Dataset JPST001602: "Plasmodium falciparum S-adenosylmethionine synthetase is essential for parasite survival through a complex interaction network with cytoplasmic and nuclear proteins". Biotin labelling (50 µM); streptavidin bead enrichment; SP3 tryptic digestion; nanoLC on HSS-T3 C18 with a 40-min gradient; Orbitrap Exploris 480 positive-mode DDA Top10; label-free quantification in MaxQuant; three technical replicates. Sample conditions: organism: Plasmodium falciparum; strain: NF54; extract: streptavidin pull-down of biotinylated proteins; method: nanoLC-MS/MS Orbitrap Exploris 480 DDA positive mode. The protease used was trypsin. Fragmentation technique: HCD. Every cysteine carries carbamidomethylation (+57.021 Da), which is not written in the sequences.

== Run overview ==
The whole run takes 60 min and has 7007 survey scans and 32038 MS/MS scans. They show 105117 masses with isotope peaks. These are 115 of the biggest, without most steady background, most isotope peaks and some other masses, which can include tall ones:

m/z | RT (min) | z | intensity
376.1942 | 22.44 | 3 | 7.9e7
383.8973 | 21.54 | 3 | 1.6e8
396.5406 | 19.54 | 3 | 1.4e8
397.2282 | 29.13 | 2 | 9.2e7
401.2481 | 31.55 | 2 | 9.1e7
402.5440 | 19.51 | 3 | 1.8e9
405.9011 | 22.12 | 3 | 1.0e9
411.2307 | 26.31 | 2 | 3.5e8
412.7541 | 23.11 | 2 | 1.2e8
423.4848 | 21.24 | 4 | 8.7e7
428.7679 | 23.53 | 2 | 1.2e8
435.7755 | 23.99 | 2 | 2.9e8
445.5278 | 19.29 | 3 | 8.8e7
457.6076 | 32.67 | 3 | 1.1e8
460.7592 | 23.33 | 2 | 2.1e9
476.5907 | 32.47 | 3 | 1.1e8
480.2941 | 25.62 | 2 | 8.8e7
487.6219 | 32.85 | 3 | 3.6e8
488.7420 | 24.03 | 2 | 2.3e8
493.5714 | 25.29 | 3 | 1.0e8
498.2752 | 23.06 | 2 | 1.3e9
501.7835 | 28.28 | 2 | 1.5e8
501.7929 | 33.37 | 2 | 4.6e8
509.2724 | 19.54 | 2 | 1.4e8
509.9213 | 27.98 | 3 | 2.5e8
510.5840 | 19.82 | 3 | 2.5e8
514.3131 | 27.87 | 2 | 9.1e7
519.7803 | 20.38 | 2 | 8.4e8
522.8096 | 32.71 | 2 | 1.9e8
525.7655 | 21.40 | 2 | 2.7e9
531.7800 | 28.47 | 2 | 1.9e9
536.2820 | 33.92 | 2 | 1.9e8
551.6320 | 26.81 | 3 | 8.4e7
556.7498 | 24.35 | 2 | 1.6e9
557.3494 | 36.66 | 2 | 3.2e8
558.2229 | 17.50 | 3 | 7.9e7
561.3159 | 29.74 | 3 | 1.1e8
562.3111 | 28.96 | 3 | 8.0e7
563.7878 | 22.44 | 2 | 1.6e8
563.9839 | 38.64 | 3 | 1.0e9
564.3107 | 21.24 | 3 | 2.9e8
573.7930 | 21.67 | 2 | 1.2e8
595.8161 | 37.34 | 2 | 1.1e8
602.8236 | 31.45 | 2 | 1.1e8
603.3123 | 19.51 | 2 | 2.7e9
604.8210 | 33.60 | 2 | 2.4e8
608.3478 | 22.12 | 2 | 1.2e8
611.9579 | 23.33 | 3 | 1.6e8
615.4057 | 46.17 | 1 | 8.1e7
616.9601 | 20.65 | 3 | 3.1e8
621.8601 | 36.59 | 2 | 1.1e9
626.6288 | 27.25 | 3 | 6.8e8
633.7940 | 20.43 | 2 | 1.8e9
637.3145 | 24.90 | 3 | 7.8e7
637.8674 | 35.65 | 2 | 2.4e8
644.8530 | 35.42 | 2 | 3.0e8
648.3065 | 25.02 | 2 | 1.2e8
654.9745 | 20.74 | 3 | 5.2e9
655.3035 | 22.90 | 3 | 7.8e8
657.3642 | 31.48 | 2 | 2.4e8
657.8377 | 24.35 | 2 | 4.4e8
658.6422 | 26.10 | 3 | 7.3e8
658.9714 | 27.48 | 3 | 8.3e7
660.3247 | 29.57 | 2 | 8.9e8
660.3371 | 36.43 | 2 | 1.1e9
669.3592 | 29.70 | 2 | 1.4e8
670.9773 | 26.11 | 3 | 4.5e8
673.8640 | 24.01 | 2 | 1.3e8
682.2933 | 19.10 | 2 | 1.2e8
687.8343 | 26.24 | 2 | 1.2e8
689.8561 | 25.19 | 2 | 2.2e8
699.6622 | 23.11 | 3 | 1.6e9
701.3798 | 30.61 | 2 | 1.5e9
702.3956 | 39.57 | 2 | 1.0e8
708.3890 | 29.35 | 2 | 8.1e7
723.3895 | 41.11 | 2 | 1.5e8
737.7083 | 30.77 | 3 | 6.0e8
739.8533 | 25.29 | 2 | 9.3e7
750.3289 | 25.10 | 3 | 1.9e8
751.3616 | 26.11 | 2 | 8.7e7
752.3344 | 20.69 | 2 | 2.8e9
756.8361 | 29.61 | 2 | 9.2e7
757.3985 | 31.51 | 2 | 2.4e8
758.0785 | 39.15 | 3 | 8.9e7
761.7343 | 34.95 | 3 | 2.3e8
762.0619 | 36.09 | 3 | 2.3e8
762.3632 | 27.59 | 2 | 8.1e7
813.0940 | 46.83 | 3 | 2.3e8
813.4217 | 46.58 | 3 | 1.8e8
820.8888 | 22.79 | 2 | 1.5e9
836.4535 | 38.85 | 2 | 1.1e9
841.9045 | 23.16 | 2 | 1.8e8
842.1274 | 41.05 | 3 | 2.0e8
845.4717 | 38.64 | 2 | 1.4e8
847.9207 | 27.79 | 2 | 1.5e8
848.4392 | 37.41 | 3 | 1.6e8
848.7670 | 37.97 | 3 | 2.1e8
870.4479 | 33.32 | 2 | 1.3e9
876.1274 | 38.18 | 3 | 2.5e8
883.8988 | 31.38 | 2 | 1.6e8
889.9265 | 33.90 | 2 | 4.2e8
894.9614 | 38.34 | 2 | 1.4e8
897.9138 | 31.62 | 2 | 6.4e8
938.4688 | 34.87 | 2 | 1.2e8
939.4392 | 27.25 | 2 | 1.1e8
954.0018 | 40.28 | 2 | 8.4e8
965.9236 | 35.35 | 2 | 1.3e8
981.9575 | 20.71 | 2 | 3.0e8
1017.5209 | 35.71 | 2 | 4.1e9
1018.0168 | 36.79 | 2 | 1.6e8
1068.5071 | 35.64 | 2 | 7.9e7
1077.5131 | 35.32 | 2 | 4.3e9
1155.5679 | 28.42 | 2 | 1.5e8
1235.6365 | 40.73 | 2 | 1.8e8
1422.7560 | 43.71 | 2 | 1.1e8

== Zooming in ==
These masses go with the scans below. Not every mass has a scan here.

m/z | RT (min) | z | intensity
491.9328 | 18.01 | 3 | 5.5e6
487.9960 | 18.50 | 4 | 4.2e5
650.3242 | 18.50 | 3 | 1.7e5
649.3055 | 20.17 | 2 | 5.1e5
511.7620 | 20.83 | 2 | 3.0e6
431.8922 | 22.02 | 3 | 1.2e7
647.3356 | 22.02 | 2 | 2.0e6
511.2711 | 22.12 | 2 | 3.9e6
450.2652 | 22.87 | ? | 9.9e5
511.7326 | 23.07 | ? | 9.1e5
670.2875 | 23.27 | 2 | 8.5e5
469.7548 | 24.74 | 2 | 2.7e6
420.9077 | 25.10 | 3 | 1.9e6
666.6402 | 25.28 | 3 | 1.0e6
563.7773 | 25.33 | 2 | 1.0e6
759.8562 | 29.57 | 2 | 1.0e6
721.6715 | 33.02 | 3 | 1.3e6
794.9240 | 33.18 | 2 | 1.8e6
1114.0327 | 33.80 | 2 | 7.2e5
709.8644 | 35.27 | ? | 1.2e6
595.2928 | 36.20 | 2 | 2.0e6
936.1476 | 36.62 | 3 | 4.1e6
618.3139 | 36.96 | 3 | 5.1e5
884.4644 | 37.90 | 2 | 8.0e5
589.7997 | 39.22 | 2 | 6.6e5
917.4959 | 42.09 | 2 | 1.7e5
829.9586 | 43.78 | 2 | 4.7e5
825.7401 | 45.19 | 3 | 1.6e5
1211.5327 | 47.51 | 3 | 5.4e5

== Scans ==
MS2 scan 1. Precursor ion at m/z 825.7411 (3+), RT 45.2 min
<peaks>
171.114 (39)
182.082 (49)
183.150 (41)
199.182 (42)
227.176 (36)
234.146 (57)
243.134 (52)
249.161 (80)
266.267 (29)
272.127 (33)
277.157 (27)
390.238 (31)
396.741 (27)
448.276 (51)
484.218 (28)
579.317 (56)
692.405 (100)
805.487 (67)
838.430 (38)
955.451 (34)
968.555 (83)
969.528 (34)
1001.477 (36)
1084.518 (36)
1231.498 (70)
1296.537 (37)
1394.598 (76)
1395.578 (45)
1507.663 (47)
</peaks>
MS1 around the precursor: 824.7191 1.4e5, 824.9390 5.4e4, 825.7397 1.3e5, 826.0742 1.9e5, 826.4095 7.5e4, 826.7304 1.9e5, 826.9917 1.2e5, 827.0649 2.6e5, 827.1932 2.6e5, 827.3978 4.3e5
Proposed sequence: VGDIEFHACSDYIYLLMTLSK, highly likely
Fragment ions: 234.15: y2+ | 448.28: y4+ | 579.32: y5+ | 692.41: y6+ | 805.49: y7+ | 968.56: y8+ | 272.13: b3+ | 1231.50: b11+ | 1507.66: b13+ | 199.18: internal LL-CO | 227.18: internal LL | 243.13: internal IE | 249.16: internal YI-CO | 277.16: internal YI | 390.24: internal IYL

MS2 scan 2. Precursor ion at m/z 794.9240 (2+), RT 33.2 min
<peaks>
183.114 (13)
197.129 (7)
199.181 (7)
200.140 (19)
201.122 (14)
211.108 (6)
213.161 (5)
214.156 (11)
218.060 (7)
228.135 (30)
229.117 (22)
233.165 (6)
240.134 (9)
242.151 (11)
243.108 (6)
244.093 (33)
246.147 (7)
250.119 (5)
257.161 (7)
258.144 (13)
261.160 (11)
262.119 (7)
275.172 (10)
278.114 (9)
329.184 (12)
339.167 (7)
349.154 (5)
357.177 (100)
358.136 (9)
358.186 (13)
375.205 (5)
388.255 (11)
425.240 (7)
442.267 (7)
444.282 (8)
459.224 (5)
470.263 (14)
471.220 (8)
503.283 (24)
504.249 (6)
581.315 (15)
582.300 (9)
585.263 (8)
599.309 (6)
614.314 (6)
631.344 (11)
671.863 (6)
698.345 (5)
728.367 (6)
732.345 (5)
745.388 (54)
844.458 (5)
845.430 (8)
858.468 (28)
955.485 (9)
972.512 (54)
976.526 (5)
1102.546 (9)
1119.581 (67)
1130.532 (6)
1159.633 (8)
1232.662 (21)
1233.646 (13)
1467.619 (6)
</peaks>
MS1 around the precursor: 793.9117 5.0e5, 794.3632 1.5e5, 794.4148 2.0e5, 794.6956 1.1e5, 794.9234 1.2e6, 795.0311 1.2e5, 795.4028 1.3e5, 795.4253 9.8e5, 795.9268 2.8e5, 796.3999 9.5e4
Proposed sequence: LDQLFNINQDLQK, almost certain
Fragment ions: 275.17: y2+ | 388.26: y3+ | 503.28: y4+ | 631.34: y5+ | 745.39: y6+ | 858.47: y7+ | 972.51: y8+ | 1119.58: y9+ | 1232.66: y10+ | 229.12: b2+ | 357.18: b3+ | 470.26: b4+ | 844.46: b7+ | 257.16: y2-H2O+ | 258.14: y2-NH3+ | 614.31: y5-NH3+ | 728.37: y6-NH3+ | 955.49: y8-NH3+ | 1102.55: y9-NH3+ | 671.86: y11-H2O++ | 211.11: b2-H2O+ | 339.17: b3-H2O+ | 201.12: a2+ | 329.18: a3+ | 442.27: a4+ | 200.14: internal NI-CO | 214.16: internal QL-CO | 228.14: internal NI | 233.17: internal LF-CO | 242.15: internal QL | 243.11: internal NQ | 244.09: internal DQ | 261.16: internal LF | 262.12: internal FN | 358.14: internal NQD | 375.21: internal LFN | 471.22: internal INQD | 504.25: internal DQLF

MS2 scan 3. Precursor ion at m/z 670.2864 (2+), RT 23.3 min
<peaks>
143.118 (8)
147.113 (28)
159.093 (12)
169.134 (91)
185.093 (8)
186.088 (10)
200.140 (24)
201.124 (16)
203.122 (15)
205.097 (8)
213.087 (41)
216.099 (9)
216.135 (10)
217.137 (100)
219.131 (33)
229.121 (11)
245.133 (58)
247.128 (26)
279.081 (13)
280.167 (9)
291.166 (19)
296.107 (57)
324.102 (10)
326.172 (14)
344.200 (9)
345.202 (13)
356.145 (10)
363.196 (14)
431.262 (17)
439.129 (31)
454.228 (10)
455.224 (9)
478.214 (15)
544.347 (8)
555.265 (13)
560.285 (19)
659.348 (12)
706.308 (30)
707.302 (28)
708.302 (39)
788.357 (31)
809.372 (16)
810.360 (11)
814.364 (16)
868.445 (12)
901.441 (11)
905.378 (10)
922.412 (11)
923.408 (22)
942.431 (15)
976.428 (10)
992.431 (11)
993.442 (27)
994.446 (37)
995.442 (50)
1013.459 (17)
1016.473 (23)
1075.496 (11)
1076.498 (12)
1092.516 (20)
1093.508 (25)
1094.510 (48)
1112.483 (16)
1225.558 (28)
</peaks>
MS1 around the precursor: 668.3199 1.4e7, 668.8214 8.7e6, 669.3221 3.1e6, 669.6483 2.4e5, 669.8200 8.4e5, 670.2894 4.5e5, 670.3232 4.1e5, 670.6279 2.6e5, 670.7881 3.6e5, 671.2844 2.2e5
Proposed sequence: CYDIGNYYSGK, almost certain
Fragment ions: 147.11: y1+ | 291.17: y3+ | 454.23: y4+ | 788.36: y7+ | 901.44: y8+ | 1016.47: y9+ | 324.10: b2+ | 439.13: b3+ | 296.11: a2+

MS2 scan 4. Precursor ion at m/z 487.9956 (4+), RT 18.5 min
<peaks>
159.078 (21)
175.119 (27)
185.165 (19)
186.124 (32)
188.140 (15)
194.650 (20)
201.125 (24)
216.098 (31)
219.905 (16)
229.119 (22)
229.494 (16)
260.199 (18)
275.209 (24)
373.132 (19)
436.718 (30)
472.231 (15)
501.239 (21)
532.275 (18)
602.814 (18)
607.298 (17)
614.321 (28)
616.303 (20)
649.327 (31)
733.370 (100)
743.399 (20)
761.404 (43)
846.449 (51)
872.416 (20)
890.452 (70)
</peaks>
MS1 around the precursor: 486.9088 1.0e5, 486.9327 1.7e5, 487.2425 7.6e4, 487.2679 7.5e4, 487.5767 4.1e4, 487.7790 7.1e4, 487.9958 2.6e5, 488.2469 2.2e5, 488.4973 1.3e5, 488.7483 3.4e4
Proposed sequence: IKNEEMTNVEEEDIKK, highly likely
Fragment ions: 275.21: y2+ | 194.65: y3++ | 761.40: y6+ | 890.45: y7+ | 602.81: y10++ | 614.32: b5+ | 743.40: y6-H2O+ | 436.72: y7-H2O++

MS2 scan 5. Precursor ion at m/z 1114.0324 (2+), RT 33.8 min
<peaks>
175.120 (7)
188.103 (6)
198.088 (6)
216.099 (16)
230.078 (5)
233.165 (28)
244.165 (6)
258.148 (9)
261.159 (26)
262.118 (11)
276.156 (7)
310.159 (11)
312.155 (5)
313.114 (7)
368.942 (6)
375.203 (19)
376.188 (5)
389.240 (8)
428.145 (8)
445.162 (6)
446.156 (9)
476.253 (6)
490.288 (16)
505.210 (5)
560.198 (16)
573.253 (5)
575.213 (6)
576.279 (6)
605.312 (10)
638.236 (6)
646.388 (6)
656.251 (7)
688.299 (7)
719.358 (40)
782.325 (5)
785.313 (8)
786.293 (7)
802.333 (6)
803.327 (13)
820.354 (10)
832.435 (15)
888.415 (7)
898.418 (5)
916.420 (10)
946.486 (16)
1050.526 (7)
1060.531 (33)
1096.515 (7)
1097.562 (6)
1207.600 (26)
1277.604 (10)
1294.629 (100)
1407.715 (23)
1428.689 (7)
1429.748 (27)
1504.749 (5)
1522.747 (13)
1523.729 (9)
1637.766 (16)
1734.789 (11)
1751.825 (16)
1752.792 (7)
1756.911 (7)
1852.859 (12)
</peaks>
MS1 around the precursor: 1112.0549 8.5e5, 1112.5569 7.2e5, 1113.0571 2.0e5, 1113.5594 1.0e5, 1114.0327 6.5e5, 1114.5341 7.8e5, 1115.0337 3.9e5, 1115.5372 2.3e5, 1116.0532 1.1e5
Proposed sequence: IFNTNDDISFNNINDTLEK, almost certain
Fragment ions: 276.16: y2+ | 389.24: y3+ | 490.29: y4+ | 605.31: y5+ | 719.36: y6+ | 832.44: y7+ | 946.49: y8+ | 1060.53: y9+ | 1207.60: y10+ | 1294.63: y11+ | 1407.72: y12+ | 1522.75: y13+ | 1637.77: y14+ | 1751.83: y15+ | 1852.86: y16+ | 261.16: b2+ | 375.20: b3+ | 476.25: b4+ | 820.35: b7+ | 258.15: y2-H2O+ | 1277.60: y11-NH3+ | 1734.79: y15-NH3+ | 688.30: b6-NH3+ | 802.33: b7-H2O+ | 803.33: b7-NH3+ | 233.17: a2+ | 188.10: internal NT-CO | 198.09: internal NT-H2O | 216.10: internal NT | 230.08: internal ND | 262.12: internal FN | 446.16: internal TNDD

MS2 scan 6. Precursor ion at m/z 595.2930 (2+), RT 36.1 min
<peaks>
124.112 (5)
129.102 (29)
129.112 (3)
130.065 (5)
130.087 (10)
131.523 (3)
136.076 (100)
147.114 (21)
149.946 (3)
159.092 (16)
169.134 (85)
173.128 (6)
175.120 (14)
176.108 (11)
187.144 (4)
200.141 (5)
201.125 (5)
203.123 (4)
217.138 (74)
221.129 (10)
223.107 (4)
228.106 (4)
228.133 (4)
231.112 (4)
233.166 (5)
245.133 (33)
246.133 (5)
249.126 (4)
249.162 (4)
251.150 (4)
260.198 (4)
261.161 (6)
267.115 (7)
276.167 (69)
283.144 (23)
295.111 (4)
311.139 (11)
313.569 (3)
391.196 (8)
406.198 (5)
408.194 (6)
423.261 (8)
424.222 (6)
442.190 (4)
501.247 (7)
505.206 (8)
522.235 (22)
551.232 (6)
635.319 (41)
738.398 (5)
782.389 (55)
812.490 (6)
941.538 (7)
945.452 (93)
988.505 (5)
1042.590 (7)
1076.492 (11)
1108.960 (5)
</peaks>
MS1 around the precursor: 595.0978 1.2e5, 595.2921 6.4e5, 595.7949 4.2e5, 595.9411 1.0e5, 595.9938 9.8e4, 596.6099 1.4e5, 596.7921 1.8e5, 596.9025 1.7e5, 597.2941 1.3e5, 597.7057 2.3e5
Proposed sequence: LMYFLMDTR, almost certain
Fragment ions: 175.12: y1+ | 276.17: y2+ | 391.20: y3+ | 522.24: y4+ | 635.32: y5+ | 782.39: y6+ | 945.45: y7+ | 1076.49: y8+ | 245.13: b2+ | 408.19: b3+ | 505.21: y4-NH3+ | 217.14: a2+ | 233.17: internal FL-CO | 261.16: internal FL | 267.12: internal MY-CO | 283.14: internal YF-CO | 295.11: internal MY | 311.14: internal YF | 424.22: internal YFL | 136.08: imm Y

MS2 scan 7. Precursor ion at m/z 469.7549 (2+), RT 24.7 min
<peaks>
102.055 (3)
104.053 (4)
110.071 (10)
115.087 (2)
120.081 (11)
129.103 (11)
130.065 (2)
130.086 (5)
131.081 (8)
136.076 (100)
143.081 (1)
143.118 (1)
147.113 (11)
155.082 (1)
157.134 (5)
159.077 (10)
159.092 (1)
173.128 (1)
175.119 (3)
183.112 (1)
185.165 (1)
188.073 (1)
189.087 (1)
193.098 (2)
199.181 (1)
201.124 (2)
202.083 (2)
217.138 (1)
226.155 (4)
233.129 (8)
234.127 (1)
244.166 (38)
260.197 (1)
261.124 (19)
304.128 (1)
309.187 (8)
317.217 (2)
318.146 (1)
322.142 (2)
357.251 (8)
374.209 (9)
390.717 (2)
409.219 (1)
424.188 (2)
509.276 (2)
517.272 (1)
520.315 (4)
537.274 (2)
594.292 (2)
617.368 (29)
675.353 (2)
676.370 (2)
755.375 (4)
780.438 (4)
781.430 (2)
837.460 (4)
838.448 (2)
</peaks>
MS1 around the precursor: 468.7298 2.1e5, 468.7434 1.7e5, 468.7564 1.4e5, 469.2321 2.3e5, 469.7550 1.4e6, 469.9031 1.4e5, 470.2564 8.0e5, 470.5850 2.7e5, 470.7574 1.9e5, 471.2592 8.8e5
Proposed sequence: TGYPYLPK, almost certain
Fragment ions: 147.11: y1+ | 244.17: y2+ | 357.25: y3+ | 520.32: y4+ | 617.37: y5+ | 309.19: y5++ | 780.44: y6+ | 390.72: y6++ | 837.46: y7+ | 159.08: b2+ | 322.14: b3+ | 129.10: y1-H2O+ | 130.09: y1-NH3+ | 226.16: y2-H2O+ | 304.13: b3-H2O+ | 131.08: a2+ | 233.13: internal YP-CO | 261.12: internal YP | 318.15: internal GYP | 374.21: internal PYL | 424.19: internal YPY | 537.27: internal YPYL | 136.08: imm Y

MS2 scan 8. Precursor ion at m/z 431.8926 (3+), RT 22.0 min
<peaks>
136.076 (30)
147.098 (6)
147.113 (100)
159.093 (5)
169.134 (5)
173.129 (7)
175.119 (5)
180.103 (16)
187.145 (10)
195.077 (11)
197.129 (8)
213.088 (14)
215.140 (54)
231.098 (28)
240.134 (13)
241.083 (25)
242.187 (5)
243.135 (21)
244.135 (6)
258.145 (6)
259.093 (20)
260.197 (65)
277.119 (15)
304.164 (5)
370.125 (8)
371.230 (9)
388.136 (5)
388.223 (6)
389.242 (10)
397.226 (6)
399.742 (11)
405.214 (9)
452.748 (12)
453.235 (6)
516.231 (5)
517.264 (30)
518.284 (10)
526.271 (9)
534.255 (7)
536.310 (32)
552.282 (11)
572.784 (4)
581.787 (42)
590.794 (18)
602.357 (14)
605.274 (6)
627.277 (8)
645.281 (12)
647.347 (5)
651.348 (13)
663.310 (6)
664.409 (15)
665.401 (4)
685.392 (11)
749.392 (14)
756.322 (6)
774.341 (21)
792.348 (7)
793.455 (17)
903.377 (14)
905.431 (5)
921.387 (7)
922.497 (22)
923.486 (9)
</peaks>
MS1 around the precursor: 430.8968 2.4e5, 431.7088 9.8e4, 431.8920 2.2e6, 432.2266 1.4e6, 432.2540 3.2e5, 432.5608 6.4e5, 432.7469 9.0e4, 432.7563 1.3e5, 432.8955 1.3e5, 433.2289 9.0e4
Proposed sequence: LEEEEKFEIK, almost certain
Fragment ions: 147.11: y1+ | 260.20: y2+ | 389.24: y3+ | 536.31: y4+ | 664.41: y5+ | 793.46: y6+ | 397.23: y6++ | 922.50: y7+ | 526.27: y8++ | 590.79: y9++ | 243.14: b2+ | 905.43: b7+ | 242.19: y2-H2O+ | 371.23: y3-H2O+ | 388.22: y6-H2O++ | 452.75: y7-H2O++ | 453.24: y7-NH3++ | 517.26: y8-H2O++ | 581.79: y9-H2O++ | 215.14: a2+ | 231.10: internal EE-CO | 240.13: internal EK-H2O | 241.08: internal EE-H2O | 258.15: internal EK | 259.09: internal EE | 277.12: internal FE | 370.13: internal EEE-H2O | 388.14: internal EEE | 405.21: internal EKF | 516.23: internal EEEK | 534.26: internal EEKF

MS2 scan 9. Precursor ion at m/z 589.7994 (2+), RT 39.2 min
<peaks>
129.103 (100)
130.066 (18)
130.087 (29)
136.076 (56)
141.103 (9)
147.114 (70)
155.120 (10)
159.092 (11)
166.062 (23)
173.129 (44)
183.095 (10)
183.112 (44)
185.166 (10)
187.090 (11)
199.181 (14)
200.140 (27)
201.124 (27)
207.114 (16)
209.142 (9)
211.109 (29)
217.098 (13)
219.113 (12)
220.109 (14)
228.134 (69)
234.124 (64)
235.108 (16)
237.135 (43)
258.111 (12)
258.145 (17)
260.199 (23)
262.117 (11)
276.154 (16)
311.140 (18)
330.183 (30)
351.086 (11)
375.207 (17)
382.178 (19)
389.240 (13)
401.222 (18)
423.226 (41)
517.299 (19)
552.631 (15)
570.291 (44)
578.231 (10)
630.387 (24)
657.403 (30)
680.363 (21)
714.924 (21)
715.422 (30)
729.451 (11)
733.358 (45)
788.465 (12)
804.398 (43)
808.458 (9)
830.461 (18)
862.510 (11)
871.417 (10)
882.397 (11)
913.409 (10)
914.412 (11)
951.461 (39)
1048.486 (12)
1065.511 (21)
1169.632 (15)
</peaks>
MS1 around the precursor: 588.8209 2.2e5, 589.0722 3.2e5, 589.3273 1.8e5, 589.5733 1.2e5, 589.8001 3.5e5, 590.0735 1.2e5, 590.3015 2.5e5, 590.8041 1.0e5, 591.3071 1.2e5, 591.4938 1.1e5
Proposed sequence: LNFAYFFEK, almost certain
Fragment ions: 147.11: y1+ | 276.15: y2+ | 423.23: y3+ | 570.29: y4+ | 733.36: y5+ | 804.40: y6+ | 951.46: y7+ | 1065.51: y8+ | 228.13: b2+ | 375.21: b3+ | 129.10: y1-H2O+ | 130.09: y1-NH3+ | 258.15: y2-H2O+ | 1048.49: y8-NH3+ | 211.11: b2-NH3+ | 200.14: a2+ | 382.18: internal FAY | 136.08: imm Y

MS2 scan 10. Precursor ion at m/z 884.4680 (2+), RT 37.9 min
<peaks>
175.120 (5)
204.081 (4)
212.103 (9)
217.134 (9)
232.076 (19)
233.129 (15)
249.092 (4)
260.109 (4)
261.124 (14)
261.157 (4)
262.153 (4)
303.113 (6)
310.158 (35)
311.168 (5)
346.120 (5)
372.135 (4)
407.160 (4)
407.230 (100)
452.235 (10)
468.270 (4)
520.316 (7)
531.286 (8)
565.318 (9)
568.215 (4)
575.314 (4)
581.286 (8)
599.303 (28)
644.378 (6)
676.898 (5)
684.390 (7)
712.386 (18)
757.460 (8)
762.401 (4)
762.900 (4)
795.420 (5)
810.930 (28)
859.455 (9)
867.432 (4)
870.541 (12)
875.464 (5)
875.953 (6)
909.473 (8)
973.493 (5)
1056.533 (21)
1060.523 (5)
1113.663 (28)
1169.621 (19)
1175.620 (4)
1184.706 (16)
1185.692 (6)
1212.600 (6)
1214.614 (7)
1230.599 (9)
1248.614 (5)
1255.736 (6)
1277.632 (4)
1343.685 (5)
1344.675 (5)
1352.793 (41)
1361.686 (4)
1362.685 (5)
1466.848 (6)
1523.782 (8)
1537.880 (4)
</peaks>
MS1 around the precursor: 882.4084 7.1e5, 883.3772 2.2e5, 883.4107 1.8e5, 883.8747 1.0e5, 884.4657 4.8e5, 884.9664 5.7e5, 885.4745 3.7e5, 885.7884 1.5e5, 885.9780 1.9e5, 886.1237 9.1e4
Proposed sequence: FPK(+226.08)LFNSSTLPYK, more likely than not
Fragment ions: 407.23: y3+ | 520.32: y4+ | 795.42: y7+ | 909.47: y8+ | 1056.53: y9+ | 1169.62: y10+ | 1523.78: y11+ | 762.40: y11++ | 810.93: y12++ | 599.30: b3+ | 712.39: b4+ | 859.46: b5+ | 973.49: b6+ | 1060.52: b7+ | 1248.61: b9+ | 1361.69: b10+ | 581.29: b3-H2O+ | 1230.60: b9-H2O+ | 1343.69: b10-H2O+ | 1344.68: b10-NH3+ | 217.13: a2+ | 684.39: a4+ | 875.46: parent-H2O++ | 875.95: parent-NH3++ | 233.13: internal PY-CO | 261.12: internal PY | 452.24: internal PK(+226.08) | 565.32: internal PK(+226.08)L | 762.90: y11++ iso1 | 1362.69: b10+ iso1

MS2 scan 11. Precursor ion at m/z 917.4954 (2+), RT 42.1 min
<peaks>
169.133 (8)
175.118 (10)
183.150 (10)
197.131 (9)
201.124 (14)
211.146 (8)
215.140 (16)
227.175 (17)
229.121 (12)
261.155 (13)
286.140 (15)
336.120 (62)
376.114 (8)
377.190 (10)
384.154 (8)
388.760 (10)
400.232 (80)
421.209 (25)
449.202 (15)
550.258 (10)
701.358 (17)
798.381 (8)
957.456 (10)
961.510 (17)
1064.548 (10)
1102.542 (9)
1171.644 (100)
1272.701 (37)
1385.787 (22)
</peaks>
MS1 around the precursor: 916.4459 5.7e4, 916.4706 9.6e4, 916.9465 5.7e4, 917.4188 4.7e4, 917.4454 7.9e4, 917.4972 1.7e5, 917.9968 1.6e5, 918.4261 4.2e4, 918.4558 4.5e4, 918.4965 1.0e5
Proposed sequence: YGDIITPIFISVDPQR, almost certain
Fragment ions: 175.12: y1+ | 400.23: y3+ | 701.36: y6+ | 961.51: y8+ | 1171.64: y10+ | 1272.70: y11+ | 1385.79: y12+ | 336.12: b3+ | 449.20: b4+ | 421.21: a4+ | 183.15: internal PI-CO | 197.13: internal IT-H2O | 201.12: internal IS | 211.15: internal PI | 215.14: internal IT | 227.18: internal II | 229.12: internal DI | 286.14: internal GDI

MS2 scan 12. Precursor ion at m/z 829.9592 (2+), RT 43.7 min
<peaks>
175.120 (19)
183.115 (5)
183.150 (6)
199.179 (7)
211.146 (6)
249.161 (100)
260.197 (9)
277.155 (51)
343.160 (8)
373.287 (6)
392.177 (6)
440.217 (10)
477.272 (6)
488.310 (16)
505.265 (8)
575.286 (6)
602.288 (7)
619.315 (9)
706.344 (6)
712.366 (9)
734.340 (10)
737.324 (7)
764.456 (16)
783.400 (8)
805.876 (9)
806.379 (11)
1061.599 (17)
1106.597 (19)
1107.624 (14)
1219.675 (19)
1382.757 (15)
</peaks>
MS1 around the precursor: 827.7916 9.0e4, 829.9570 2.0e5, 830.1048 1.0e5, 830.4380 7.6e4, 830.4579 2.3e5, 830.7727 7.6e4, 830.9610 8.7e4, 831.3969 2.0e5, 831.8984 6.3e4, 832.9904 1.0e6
Proposed sequence: YIYLDNIYIDIIK, almost certain
Fragment ions: 260.20: y2+ | 373.29: y3+ | 488.31: y4+ | 764.46: y6+ | 1106.60: y9+ | 1382.76: y11+ | 277.16: b2+ | 440.22: b3+ | 249.16: a2+ | 343.16: internal LDN | 505.27: internal IYLD

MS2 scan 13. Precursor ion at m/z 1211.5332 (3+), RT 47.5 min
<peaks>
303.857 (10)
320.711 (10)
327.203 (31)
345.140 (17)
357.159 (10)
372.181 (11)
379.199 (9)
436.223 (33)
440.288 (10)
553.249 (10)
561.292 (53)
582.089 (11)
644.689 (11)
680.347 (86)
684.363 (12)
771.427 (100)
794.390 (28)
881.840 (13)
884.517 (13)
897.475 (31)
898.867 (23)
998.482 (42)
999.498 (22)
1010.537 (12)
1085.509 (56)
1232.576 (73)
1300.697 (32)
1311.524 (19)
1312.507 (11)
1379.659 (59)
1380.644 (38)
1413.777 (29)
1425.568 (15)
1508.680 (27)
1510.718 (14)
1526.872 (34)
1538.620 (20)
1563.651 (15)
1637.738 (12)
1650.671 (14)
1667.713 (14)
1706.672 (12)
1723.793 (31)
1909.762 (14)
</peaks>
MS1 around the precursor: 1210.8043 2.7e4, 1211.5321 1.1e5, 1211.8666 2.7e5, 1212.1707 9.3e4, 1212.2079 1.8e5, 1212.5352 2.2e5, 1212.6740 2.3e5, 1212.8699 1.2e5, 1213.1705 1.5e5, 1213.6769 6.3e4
Proposed sequence: NQNEDNVDNHMNIEEISQEFFSGFNPFGTMK, highly likely
Fragment ions: 379.20: y3+ | 436.22: y4+ | 680.35: y6+ | 794.39: y7+ | 998.48: y9+ | 1085.51: y10+ | 1232.58: y11+ | 1379.66: y12+ | 1508.68: y13+ | 1723.79: y15+ | 1311.52: b11+ | 1425.57: b12+ | 1538.62: b13+ | 898.87: b15++ | 1909.76: b16+ | 1650.67: b14-NH3+ | 345.14: internal SQE | 372.18: internal IEE
Further peaks fit a co-eluting peptide: NLVIDENVILSTLDIPLPSETK, charge 2, m/z 1212.18; its peaks: 327.20: b3+ | 440.29: b4+ | 561.29: y5+ | 684.36: b6+ | 771.43: y7+ | 884.52: y8+ | 897.48: b8+ | 1300.70: y12+ | 1526.87: y14+

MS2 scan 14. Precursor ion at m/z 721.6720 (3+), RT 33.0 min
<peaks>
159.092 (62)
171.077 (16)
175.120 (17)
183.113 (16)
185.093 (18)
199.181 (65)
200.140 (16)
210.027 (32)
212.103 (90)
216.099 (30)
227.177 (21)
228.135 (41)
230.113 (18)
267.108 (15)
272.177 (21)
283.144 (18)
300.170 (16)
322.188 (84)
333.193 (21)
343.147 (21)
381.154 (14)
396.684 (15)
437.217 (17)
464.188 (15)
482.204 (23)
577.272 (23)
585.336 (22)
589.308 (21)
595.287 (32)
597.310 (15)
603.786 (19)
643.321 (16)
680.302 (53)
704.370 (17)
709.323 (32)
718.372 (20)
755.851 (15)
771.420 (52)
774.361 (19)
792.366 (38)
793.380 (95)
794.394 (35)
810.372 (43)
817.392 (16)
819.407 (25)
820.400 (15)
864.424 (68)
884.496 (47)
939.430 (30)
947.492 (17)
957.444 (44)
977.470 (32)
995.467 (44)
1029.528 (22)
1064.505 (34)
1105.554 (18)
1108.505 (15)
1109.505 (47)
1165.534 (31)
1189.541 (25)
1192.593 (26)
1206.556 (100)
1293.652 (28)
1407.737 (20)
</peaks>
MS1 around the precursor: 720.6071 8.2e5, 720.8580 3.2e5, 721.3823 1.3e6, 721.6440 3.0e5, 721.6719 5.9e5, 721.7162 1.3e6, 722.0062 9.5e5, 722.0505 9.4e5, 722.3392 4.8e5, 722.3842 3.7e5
Proposed sequence: EHNTLNTFPNMALNEDFR, almost certain
Fragment ions: 175.12: y1+ | 322.19: y2+ | 437.22: y3+ | 680.30: y5+ | 793.38: y6+ | 864.42: y7+ | 995.47: y8+ | 1109.51: y9+ | 1206.56: y10+ | 603.79: y10++ | 267.11: b2+ | 381.15: b3+ | 482.20: b4+ | 595.29: b5+ | 709.32: b6+ | 810.37: b7+ | 957.44: b8+ | 977.47: y8-H2O+ | 1189.54: y10-NH3+ | 464.19: b4-H2O+ | 577.27: b5-H2O+ | 792.37: b7-H2O+ | 396.68: b7-H2O++ | 939.43: b8-H2O+ | 200.14: internal LN-CO | 212.10: internal PN | 216.10: internal NT | 228.14: internal LN | 343.15: internal PNM

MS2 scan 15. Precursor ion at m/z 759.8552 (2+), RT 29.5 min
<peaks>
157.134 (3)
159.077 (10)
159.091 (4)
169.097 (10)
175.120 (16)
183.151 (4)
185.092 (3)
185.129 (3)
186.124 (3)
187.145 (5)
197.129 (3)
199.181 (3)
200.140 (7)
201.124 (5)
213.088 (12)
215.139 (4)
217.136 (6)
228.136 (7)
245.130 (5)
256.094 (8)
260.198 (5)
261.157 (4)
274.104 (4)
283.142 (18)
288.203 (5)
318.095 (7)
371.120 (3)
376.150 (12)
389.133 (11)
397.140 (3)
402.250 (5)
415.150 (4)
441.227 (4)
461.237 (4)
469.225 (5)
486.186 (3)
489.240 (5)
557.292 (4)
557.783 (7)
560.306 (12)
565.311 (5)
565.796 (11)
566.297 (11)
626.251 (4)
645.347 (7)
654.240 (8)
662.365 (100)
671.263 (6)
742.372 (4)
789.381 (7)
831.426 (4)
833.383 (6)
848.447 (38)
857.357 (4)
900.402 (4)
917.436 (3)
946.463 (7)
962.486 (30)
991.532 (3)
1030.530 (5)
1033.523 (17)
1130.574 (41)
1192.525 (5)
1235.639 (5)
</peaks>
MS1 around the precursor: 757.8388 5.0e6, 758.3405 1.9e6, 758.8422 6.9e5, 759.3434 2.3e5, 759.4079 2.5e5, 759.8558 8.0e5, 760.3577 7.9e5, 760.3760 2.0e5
Proposed sequence: ASDDPANWPYNLR, almost certain
Fragment ions: 175.12: y1+ | 288.20: y2+ | 402.25: y3+ | 565.31: y4+ | 662.37: y5+ | 848.45: y6+ | 962.49: y7+ | 1033.52: y8+ | 1130.57: y9+ | 565.80: y9++ | 159.08: b2+ | 274.10: b3+ | 389.13: b4+ | 486.19: b5+ | 671.26: b7+ | 857.36: b8+ | 645.35: y5-NH3+ | 831.43: y6-NH3+ | 256.09: b3-H2O+ | 371.12: b4-H2O+ | 654.24: b7-NH3+ | 169.10: internal PA | 185.09: internal DP-CO | 200.14: internal NL-CO | 213.09: internal DP | 228.14: internal NL | 283.14: internal PAN | 318.10: internal SDD | 415.15: internal SDDP | 469.23: internal PANW | 159.09: imm W | 566.30: y9++ iso1

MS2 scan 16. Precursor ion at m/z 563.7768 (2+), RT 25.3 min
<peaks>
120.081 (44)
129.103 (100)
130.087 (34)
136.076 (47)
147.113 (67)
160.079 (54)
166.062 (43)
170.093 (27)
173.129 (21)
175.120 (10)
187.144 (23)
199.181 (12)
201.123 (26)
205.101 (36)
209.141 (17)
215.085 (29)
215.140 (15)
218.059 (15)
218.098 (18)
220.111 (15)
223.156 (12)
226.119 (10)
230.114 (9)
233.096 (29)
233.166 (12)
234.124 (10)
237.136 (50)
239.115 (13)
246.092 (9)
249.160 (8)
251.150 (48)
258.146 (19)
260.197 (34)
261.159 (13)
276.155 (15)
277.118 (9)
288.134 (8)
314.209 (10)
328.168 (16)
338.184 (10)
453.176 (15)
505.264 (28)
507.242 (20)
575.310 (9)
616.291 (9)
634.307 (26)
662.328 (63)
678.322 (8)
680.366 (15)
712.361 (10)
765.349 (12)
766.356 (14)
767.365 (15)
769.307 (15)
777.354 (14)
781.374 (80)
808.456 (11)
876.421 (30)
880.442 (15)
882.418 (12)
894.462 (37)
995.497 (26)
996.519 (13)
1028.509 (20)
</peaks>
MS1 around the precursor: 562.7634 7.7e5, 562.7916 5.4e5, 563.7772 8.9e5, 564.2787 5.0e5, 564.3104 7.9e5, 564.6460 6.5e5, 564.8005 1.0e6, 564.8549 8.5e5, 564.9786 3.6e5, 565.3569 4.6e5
Proposed sequence: MTIFETQEK, almost certain
Fragment ions: 147.11: y1+ | 276.16: y2+ | 505.26: y4+ | 634.31: y5+ | 781.37: y6+ | 894.46: y7+ | 995.50: y8+ | 233.10: b2+ | 129.10: y1-H2O+ | 130.09: y1-NH3+ | 258.15: y2-H2O+ | 616.29: y5-H2O+ | 215.09: b2-H2O+ | 328.17: b3-H2O+ | 205.10: a2+ | 120.08: imm F

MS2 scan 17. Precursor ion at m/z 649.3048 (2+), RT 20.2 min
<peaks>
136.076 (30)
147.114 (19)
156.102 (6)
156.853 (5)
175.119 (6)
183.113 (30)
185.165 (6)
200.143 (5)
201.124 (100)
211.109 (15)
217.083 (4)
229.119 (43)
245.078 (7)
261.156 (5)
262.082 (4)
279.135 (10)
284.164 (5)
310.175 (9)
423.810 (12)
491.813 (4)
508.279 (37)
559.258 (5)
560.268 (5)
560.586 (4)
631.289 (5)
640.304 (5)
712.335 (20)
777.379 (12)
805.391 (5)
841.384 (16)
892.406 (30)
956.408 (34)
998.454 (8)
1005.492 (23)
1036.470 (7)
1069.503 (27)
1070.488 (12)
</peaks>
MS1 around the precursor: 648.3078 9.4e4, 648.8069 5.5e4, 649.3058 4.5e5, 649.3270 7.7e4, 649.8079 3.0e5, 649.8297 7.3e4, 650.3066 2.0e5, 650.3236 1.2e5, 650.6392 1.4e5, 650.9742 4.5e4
Proposed sequence: EVLDEGM(+15.99)PTYK, almost certain
Fragment ions: 147.11: y1+ | 310.18: y2+ | 508.28: y4+ | 712.34: y6+ | 841.38: y7+ | 956.41: y8+ | 1069.50: y9+ | 229.12: b2+ | 777.38: y7-CH4SO+ | 892.41: y8-CH4SO+ | 1005.49: y9-CH4SO+ | 211.11: b2-H2O+ | 201.12: a2+ | 640.30: parent-H2O++ | 217.08: internal DE-CO | 245.08: internal DE | 136.08: imm Y

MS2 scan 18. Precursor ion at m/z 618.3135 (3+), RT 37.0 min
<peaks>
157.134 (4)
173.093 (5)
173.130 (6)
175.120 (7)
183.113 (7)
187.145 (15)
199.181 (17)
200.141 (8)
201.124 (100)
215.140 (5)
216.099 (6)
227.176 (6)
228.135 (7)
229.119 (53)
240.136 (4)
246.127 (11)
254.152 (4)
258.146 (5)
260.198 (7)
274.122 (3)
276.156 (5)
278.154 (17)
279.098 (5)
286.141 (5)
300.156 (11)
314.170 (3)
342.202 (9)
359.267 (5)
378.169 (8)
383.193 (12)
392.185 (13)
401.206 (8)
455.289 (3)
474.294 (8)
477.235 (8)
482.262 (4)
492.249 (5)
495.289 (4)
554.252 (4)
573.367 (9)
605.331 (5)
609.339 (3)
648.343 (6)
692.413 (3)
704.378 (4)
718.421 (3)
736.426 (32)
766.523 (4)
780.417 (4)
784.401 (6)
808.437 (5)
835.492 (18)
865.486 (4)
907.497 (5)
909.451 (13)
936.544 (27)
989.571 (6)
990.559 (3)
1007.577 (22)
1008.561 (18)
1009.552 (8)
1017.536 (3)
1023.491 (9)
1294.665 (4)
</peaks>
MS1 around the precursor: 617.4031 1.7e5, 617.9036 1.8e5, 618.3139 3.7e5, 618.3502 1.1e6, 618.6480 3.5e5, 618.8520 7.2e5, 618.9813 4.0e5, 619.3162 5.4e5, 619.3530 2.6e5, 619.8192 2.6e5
Proposed sequence: DGICLGEDKFLIVDMK, highly likely
Fragment ions: 278.15: y2+ | 492.25: y4+ | 605.33: y5+ | 718.42: y6+ | 865.49: y7+ | 1294.67: y11+ | 704.38: y12++ | 784.40: y13++ | 286.14: b3+ | 258.15: a3+
Further peaks fit a co-eluting peptide: DLATVYVDVLK, charge 2, m/z 618.35; its peaks: 229.12: b2+ | 260.20: y2+ | 300.16: b3+ | 359.27: y3+ | 401.21: b4+ | 474.29: y4+ | 736.43: y6+ | 835.49: y7+ | 936.54: y8+ | 1007.58: y9+

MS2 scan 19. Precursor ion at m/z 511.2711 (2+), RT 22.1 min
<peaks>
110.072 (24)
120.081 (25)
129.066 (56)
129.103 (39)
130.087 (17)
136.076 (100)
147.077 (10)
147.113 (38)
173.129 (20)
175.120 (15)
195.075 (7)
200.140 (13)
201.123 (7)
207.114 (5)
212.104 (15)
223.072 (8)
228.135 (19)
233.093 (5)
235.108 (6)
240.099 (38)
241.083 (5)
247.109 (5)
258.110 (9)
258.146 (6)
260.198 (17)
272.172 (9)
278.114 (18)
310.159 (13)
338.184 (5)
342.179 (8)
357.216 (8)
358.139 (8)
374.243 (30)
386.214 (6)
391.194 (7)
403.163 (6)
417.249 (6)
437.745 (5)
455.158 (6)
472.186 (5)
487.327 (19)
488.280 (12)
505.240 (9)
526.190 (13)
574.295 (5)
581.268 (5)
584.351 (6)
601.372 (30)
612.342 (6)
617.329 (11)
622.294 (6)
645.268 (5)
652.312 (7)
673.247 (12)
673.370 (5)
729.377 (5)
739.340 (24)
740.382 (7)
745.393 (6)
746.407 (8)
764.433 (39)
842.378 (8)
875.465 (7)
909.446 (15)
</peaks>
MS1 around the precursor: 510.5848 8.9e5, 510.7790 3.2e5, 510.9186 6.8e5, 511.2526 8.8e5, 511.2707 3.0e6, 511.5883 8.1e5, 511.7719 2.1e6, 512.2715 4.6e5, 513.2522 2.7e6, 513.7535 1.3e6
Proposed sequence: EQYNINIK, almost certain
Fragment ions: 147.11: y1+ | 260.20: y2+ | 374.24: y3+ | 487.33: y4+ | 601.37: y5+ | 764.43: y6+ | 258.11: b2+ | 129.10: y1-H2O+ | 130.09: y1-NH3+ | 357.22: y3-NH3+ | 875.47: y7-NH3+ | 240.10: b2-H2O+ | 241.08: b2-NH3+ | 403.16: b3-H2O+ | 200.14: internal NI-CO | 228.14: internal NI | 278.11: internal YN | 342.18: internal NIN | 505.24: internal YNIN | 136.08: imm Y

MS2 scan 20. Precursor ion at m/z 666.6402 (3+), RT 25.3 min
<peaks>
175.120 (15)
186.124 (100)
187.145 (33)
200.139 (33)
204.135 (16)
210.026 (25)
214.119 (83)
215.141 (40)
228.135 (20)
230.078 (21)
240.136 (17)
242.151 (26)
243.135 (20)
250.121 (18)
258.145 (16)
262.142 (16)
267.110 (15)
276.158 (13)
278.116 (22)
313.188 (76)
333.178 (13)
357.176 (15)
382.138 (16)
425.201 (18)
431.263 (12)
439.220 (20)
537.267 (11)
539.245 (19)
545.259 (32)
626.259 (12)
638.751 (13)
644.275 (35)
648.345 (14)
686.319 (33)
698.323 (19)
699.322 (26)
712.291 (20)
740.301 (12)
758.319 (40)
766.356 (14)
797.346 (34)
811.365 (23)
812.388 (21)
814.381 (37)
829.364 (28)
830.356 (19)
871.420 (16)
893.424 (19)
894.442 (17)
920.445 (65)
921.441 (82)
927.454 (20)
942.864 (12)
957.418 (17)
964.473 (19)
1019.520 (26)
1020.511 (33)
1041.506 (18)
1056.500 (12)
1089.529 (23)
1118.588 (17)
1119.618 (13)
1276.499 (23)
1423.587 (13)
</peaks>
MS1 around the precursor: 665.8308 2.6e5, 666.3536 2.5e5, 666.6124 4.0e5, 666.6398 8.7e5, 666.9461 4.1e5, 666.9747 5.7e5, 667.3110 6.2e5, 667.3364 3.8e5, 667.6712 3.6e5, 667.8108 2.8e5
Proposed sequence: EHDYVNAQNIQFNYDK, almost certain
Fragment ions: 262.14: y2+ | 425.20: y3+ | 539.25: y4+ | 686.32: y5+ | 814.38: y6+ | 927.45: y7+ | 1041.51: y8+ | 267.11: b2+ | 382.14: b3+ | 644.28: b5+ | 758.32: b6+ | 829.36: b7+ | 957.42: b8+ | 797.35: y6-NH3+ | 626.26: b5-H2O+ | 740.30: b6-H2O+
Further peaks fit a co-eluting peptide: NVVVPYNDIGNK, charge 2, m/z 666.35; its peaks: 214.12: b2+ | 313.19: b3+ | 431.26: y4+ | 1019.52: y9+ | 1118.59: y10+

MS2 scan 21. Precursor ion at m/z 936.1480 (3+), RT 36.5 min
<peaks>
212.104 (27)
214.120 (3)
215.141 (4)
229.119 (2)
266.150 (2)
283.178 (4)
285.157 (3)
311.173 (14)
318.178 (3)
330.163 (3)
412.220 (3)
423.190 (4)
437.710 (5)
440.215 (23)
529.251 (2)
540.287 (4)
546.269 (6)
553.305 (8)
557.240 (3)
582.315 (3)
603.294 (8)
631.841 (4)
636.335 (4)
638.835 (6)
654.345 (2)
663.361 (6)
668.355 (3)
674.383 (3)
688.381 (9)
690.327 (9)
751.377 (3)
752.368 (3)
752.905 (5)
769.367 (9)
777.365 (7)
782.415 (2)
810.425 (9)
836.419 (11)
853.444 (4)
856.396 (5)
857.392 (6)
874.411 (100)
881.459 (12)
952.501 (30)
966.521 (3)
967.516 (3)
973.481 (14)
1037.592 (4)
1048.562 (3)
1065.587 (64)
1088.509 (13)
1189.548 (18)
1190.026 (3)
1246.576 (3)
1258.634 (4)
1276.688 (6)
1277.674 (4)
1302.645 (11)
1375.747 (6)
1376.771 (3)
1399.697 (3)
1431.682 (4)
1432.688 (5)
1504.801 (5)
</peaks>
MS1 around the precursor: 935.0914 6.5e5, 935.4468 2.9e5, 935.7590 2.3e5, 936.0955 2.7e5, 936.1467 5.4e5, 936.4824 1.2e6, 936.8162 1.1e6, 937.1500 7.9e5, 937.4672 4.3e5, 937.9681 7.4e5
Proposed sequence: VNALQHFAALPNVELTDVPSSGPMGNK, almost certain
Fragment ions: 318.18: y3+ | 546.27: y5+ | 603.29: y6+ | 690.33: y7+ | 777.37: y8+ | 874.41: y9+ | 437.71: y9++ | 973.48: y10+ | 1088.51: y11+ | 1189.55: y12+ | 1302.65: y13+ | 1431.68: y14+ | 214.12: b2+ | 285.16: b3+ | 663.36: b6+ | 810.43: b7+ | 881.46: b8+ | 952.50: b9+ | 1065.59: b10+ | 1276.69: b12+ | 1375.75: b13+ | 688.38: b13++ | 1504.80: b14+ | 752.91: b14++ | 529.25: y5-NH3+ | 856.40: y9-H2O+ | 857.39: y9-NH3+ | 1048.56: b10-NH3+ | 1037.59: a10+ | 212.10: internal PN | 215.14: internal LT | 229.12: internal VE | 311.17: internal PNV | 440.22: internal PNVE | 557.24: internal PSSGPM | 654.35: internal PNVELT | 1432.69: y14+ iso1

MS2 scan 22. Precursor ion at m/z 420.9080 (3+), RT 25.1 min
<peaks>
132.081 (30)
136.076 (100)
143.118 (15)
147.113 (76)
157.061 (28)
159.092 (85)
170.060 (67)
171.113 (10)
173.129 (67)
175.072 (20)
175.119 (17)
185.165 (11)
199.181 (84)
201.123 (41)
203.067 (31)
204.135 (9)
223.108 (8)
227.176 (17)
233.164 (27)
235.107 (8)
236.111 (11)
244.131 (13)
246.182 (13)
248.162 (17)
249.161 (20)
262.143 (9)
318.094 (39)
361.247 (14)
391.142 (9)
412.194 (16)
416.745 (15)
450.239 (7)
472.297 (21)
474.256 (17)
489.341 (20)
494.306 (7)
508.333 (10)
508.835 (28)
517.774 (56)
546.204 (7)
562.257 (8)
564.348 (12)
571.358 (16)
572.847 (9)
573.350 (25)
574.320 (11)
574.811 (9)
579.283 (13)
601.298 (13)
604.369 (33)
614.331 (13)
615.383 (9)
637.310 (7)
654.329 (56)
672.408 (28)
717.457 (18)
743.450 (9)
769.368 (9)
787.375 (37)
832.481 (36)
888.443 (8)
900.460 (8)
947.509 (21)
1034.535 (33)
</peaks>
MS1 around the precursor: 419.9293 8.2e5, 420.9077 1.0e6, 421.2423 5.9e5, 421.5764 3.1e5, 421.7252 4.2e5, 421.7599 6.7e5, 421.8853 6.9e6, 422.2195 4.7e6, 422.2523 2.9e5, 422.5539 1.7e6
Proposed sequence: IISDDIDKLTK, almost certain
Fragment ions: 147.11: y1+ | 248.16: y2+ | 361.25: y3+ | 489.34: y4+ | 604.37: y5+ | 717.46: y6+ | 832.48: y7+ | 416.75: y7++ | 947.51: y8+ | 474.26: y8++ | 1034.54: y9+ | 517.77: y9++ | 574.32: y10++ | 227.18: b2+ | 199.18: a2+ | 318.09: internal SDD

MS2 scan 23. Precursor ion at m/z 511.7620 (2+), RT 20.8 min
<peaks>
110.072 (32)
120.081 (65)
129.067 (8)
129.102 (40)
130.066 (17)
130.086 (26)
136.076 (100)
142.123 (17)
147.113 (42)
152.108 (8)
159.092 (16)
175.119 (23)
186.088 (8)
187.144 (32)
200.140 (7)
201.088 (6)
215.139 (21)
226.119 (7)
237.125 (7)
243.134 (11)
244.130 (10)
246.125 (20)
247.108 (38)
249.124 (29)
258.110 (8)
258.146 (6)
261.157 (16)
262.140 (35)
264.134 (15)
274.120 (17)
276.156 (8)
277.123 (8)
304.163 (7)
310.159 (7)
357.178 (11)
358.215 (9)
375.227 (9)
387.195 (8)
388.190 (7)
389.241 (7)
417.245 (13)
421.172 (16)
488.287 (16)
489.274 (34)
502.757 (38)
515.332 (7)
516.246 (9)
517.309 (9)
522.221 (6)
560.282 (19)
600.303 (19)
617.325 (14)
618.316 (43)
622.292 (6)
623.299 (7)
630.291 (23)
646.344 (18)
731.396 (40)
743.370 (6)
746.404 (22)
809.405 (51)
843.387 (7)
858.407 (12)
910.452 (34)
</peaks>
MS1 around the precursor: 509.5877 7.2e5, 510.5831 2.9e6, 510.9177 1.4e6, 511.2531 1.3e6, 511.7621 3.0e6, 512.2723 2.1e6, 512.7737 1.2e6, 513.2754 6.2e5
Proposed sequence: QYLENIDK, almost certain
Fragment ions: 147.11: y1+ | 262.14: y2+ | 375.23: y3+ | 489.27: y4+ | 618.32: y5+ | 731.40: y6+ | 129.10: y1-H2O+ | 130.09: y1-NH3+ | 244.13: y2-H2O+ | 600.30: y5-H2O+ | 274.12: b2-H2O+ | 387.20: b3-H2O+ | 388.19: b3-NH3+ | 516.25: b4-H2O+ | 630.29: b5-H2O+ | 743.37: b6-H2O+ | 858.41: b7-H2O+ | 264.13: a2+ | 502.76: parent-H2O++ | 357.18: internal LEN | 136.08: imm Y

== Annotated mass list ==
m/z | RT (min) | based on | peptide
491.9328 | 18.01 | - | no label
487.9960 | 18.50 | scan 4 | IKNEEMTNVEEEDIKK
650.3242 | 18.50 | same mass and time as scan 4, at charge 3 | IKNEEMTNVEEEDIKK
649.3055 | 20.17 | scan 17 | EVLDEGM(+15.99)PTYK
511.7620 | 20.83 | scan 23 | QYLENIDK
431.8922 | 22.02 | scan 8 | LEEEEKFEIK
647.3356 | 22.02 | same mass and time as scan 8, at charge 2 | LEEEEKFEIK
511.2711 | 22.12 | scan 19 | EQYNINIK
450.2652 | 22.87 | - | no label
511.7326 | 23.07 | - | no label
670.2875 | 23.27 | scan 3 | CYDIGNYYSGK
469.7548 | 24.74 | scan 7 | TGYPYLPK
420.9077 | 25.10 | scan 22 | IISDDIDKLTK
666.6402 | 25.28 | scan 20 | EHDYVNAQNIQFNYDK
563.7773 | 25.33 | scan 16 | MTIFETQEK
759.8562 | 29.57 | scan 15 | ASDDPANWPYNLR
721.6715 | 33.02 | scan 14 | EHNTLNTFPNMALNEDFR
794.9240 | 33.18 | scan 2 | LDQLFNINQDLQK
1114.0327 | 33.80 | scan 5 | IFNTNDDISFNNINDTLEK
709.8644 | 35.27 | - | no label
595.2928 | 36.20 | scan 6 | LMYFLMDTR
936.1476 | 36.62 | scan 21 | VNALQHFAALPNVELTDVPSSGPMGNK
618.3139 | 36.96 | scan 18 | DGICLGEDKFLIVDMK
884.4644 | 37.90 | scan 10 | FPK(+226.08)LFNSSTLPYK (uncertain)
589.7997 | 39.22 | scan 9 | LNFAYFFEK
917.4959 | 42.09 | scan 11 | YGDIITPIFISVDPQR
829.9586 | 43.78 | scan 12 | YIYLDNIYIDIIK
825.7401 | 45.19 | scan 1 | VGDIEFHACSDYIYLLMTLSK
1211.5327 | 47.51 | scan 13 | NQNEDNVDNHMNIEEISQEFFSGFNPFGTMK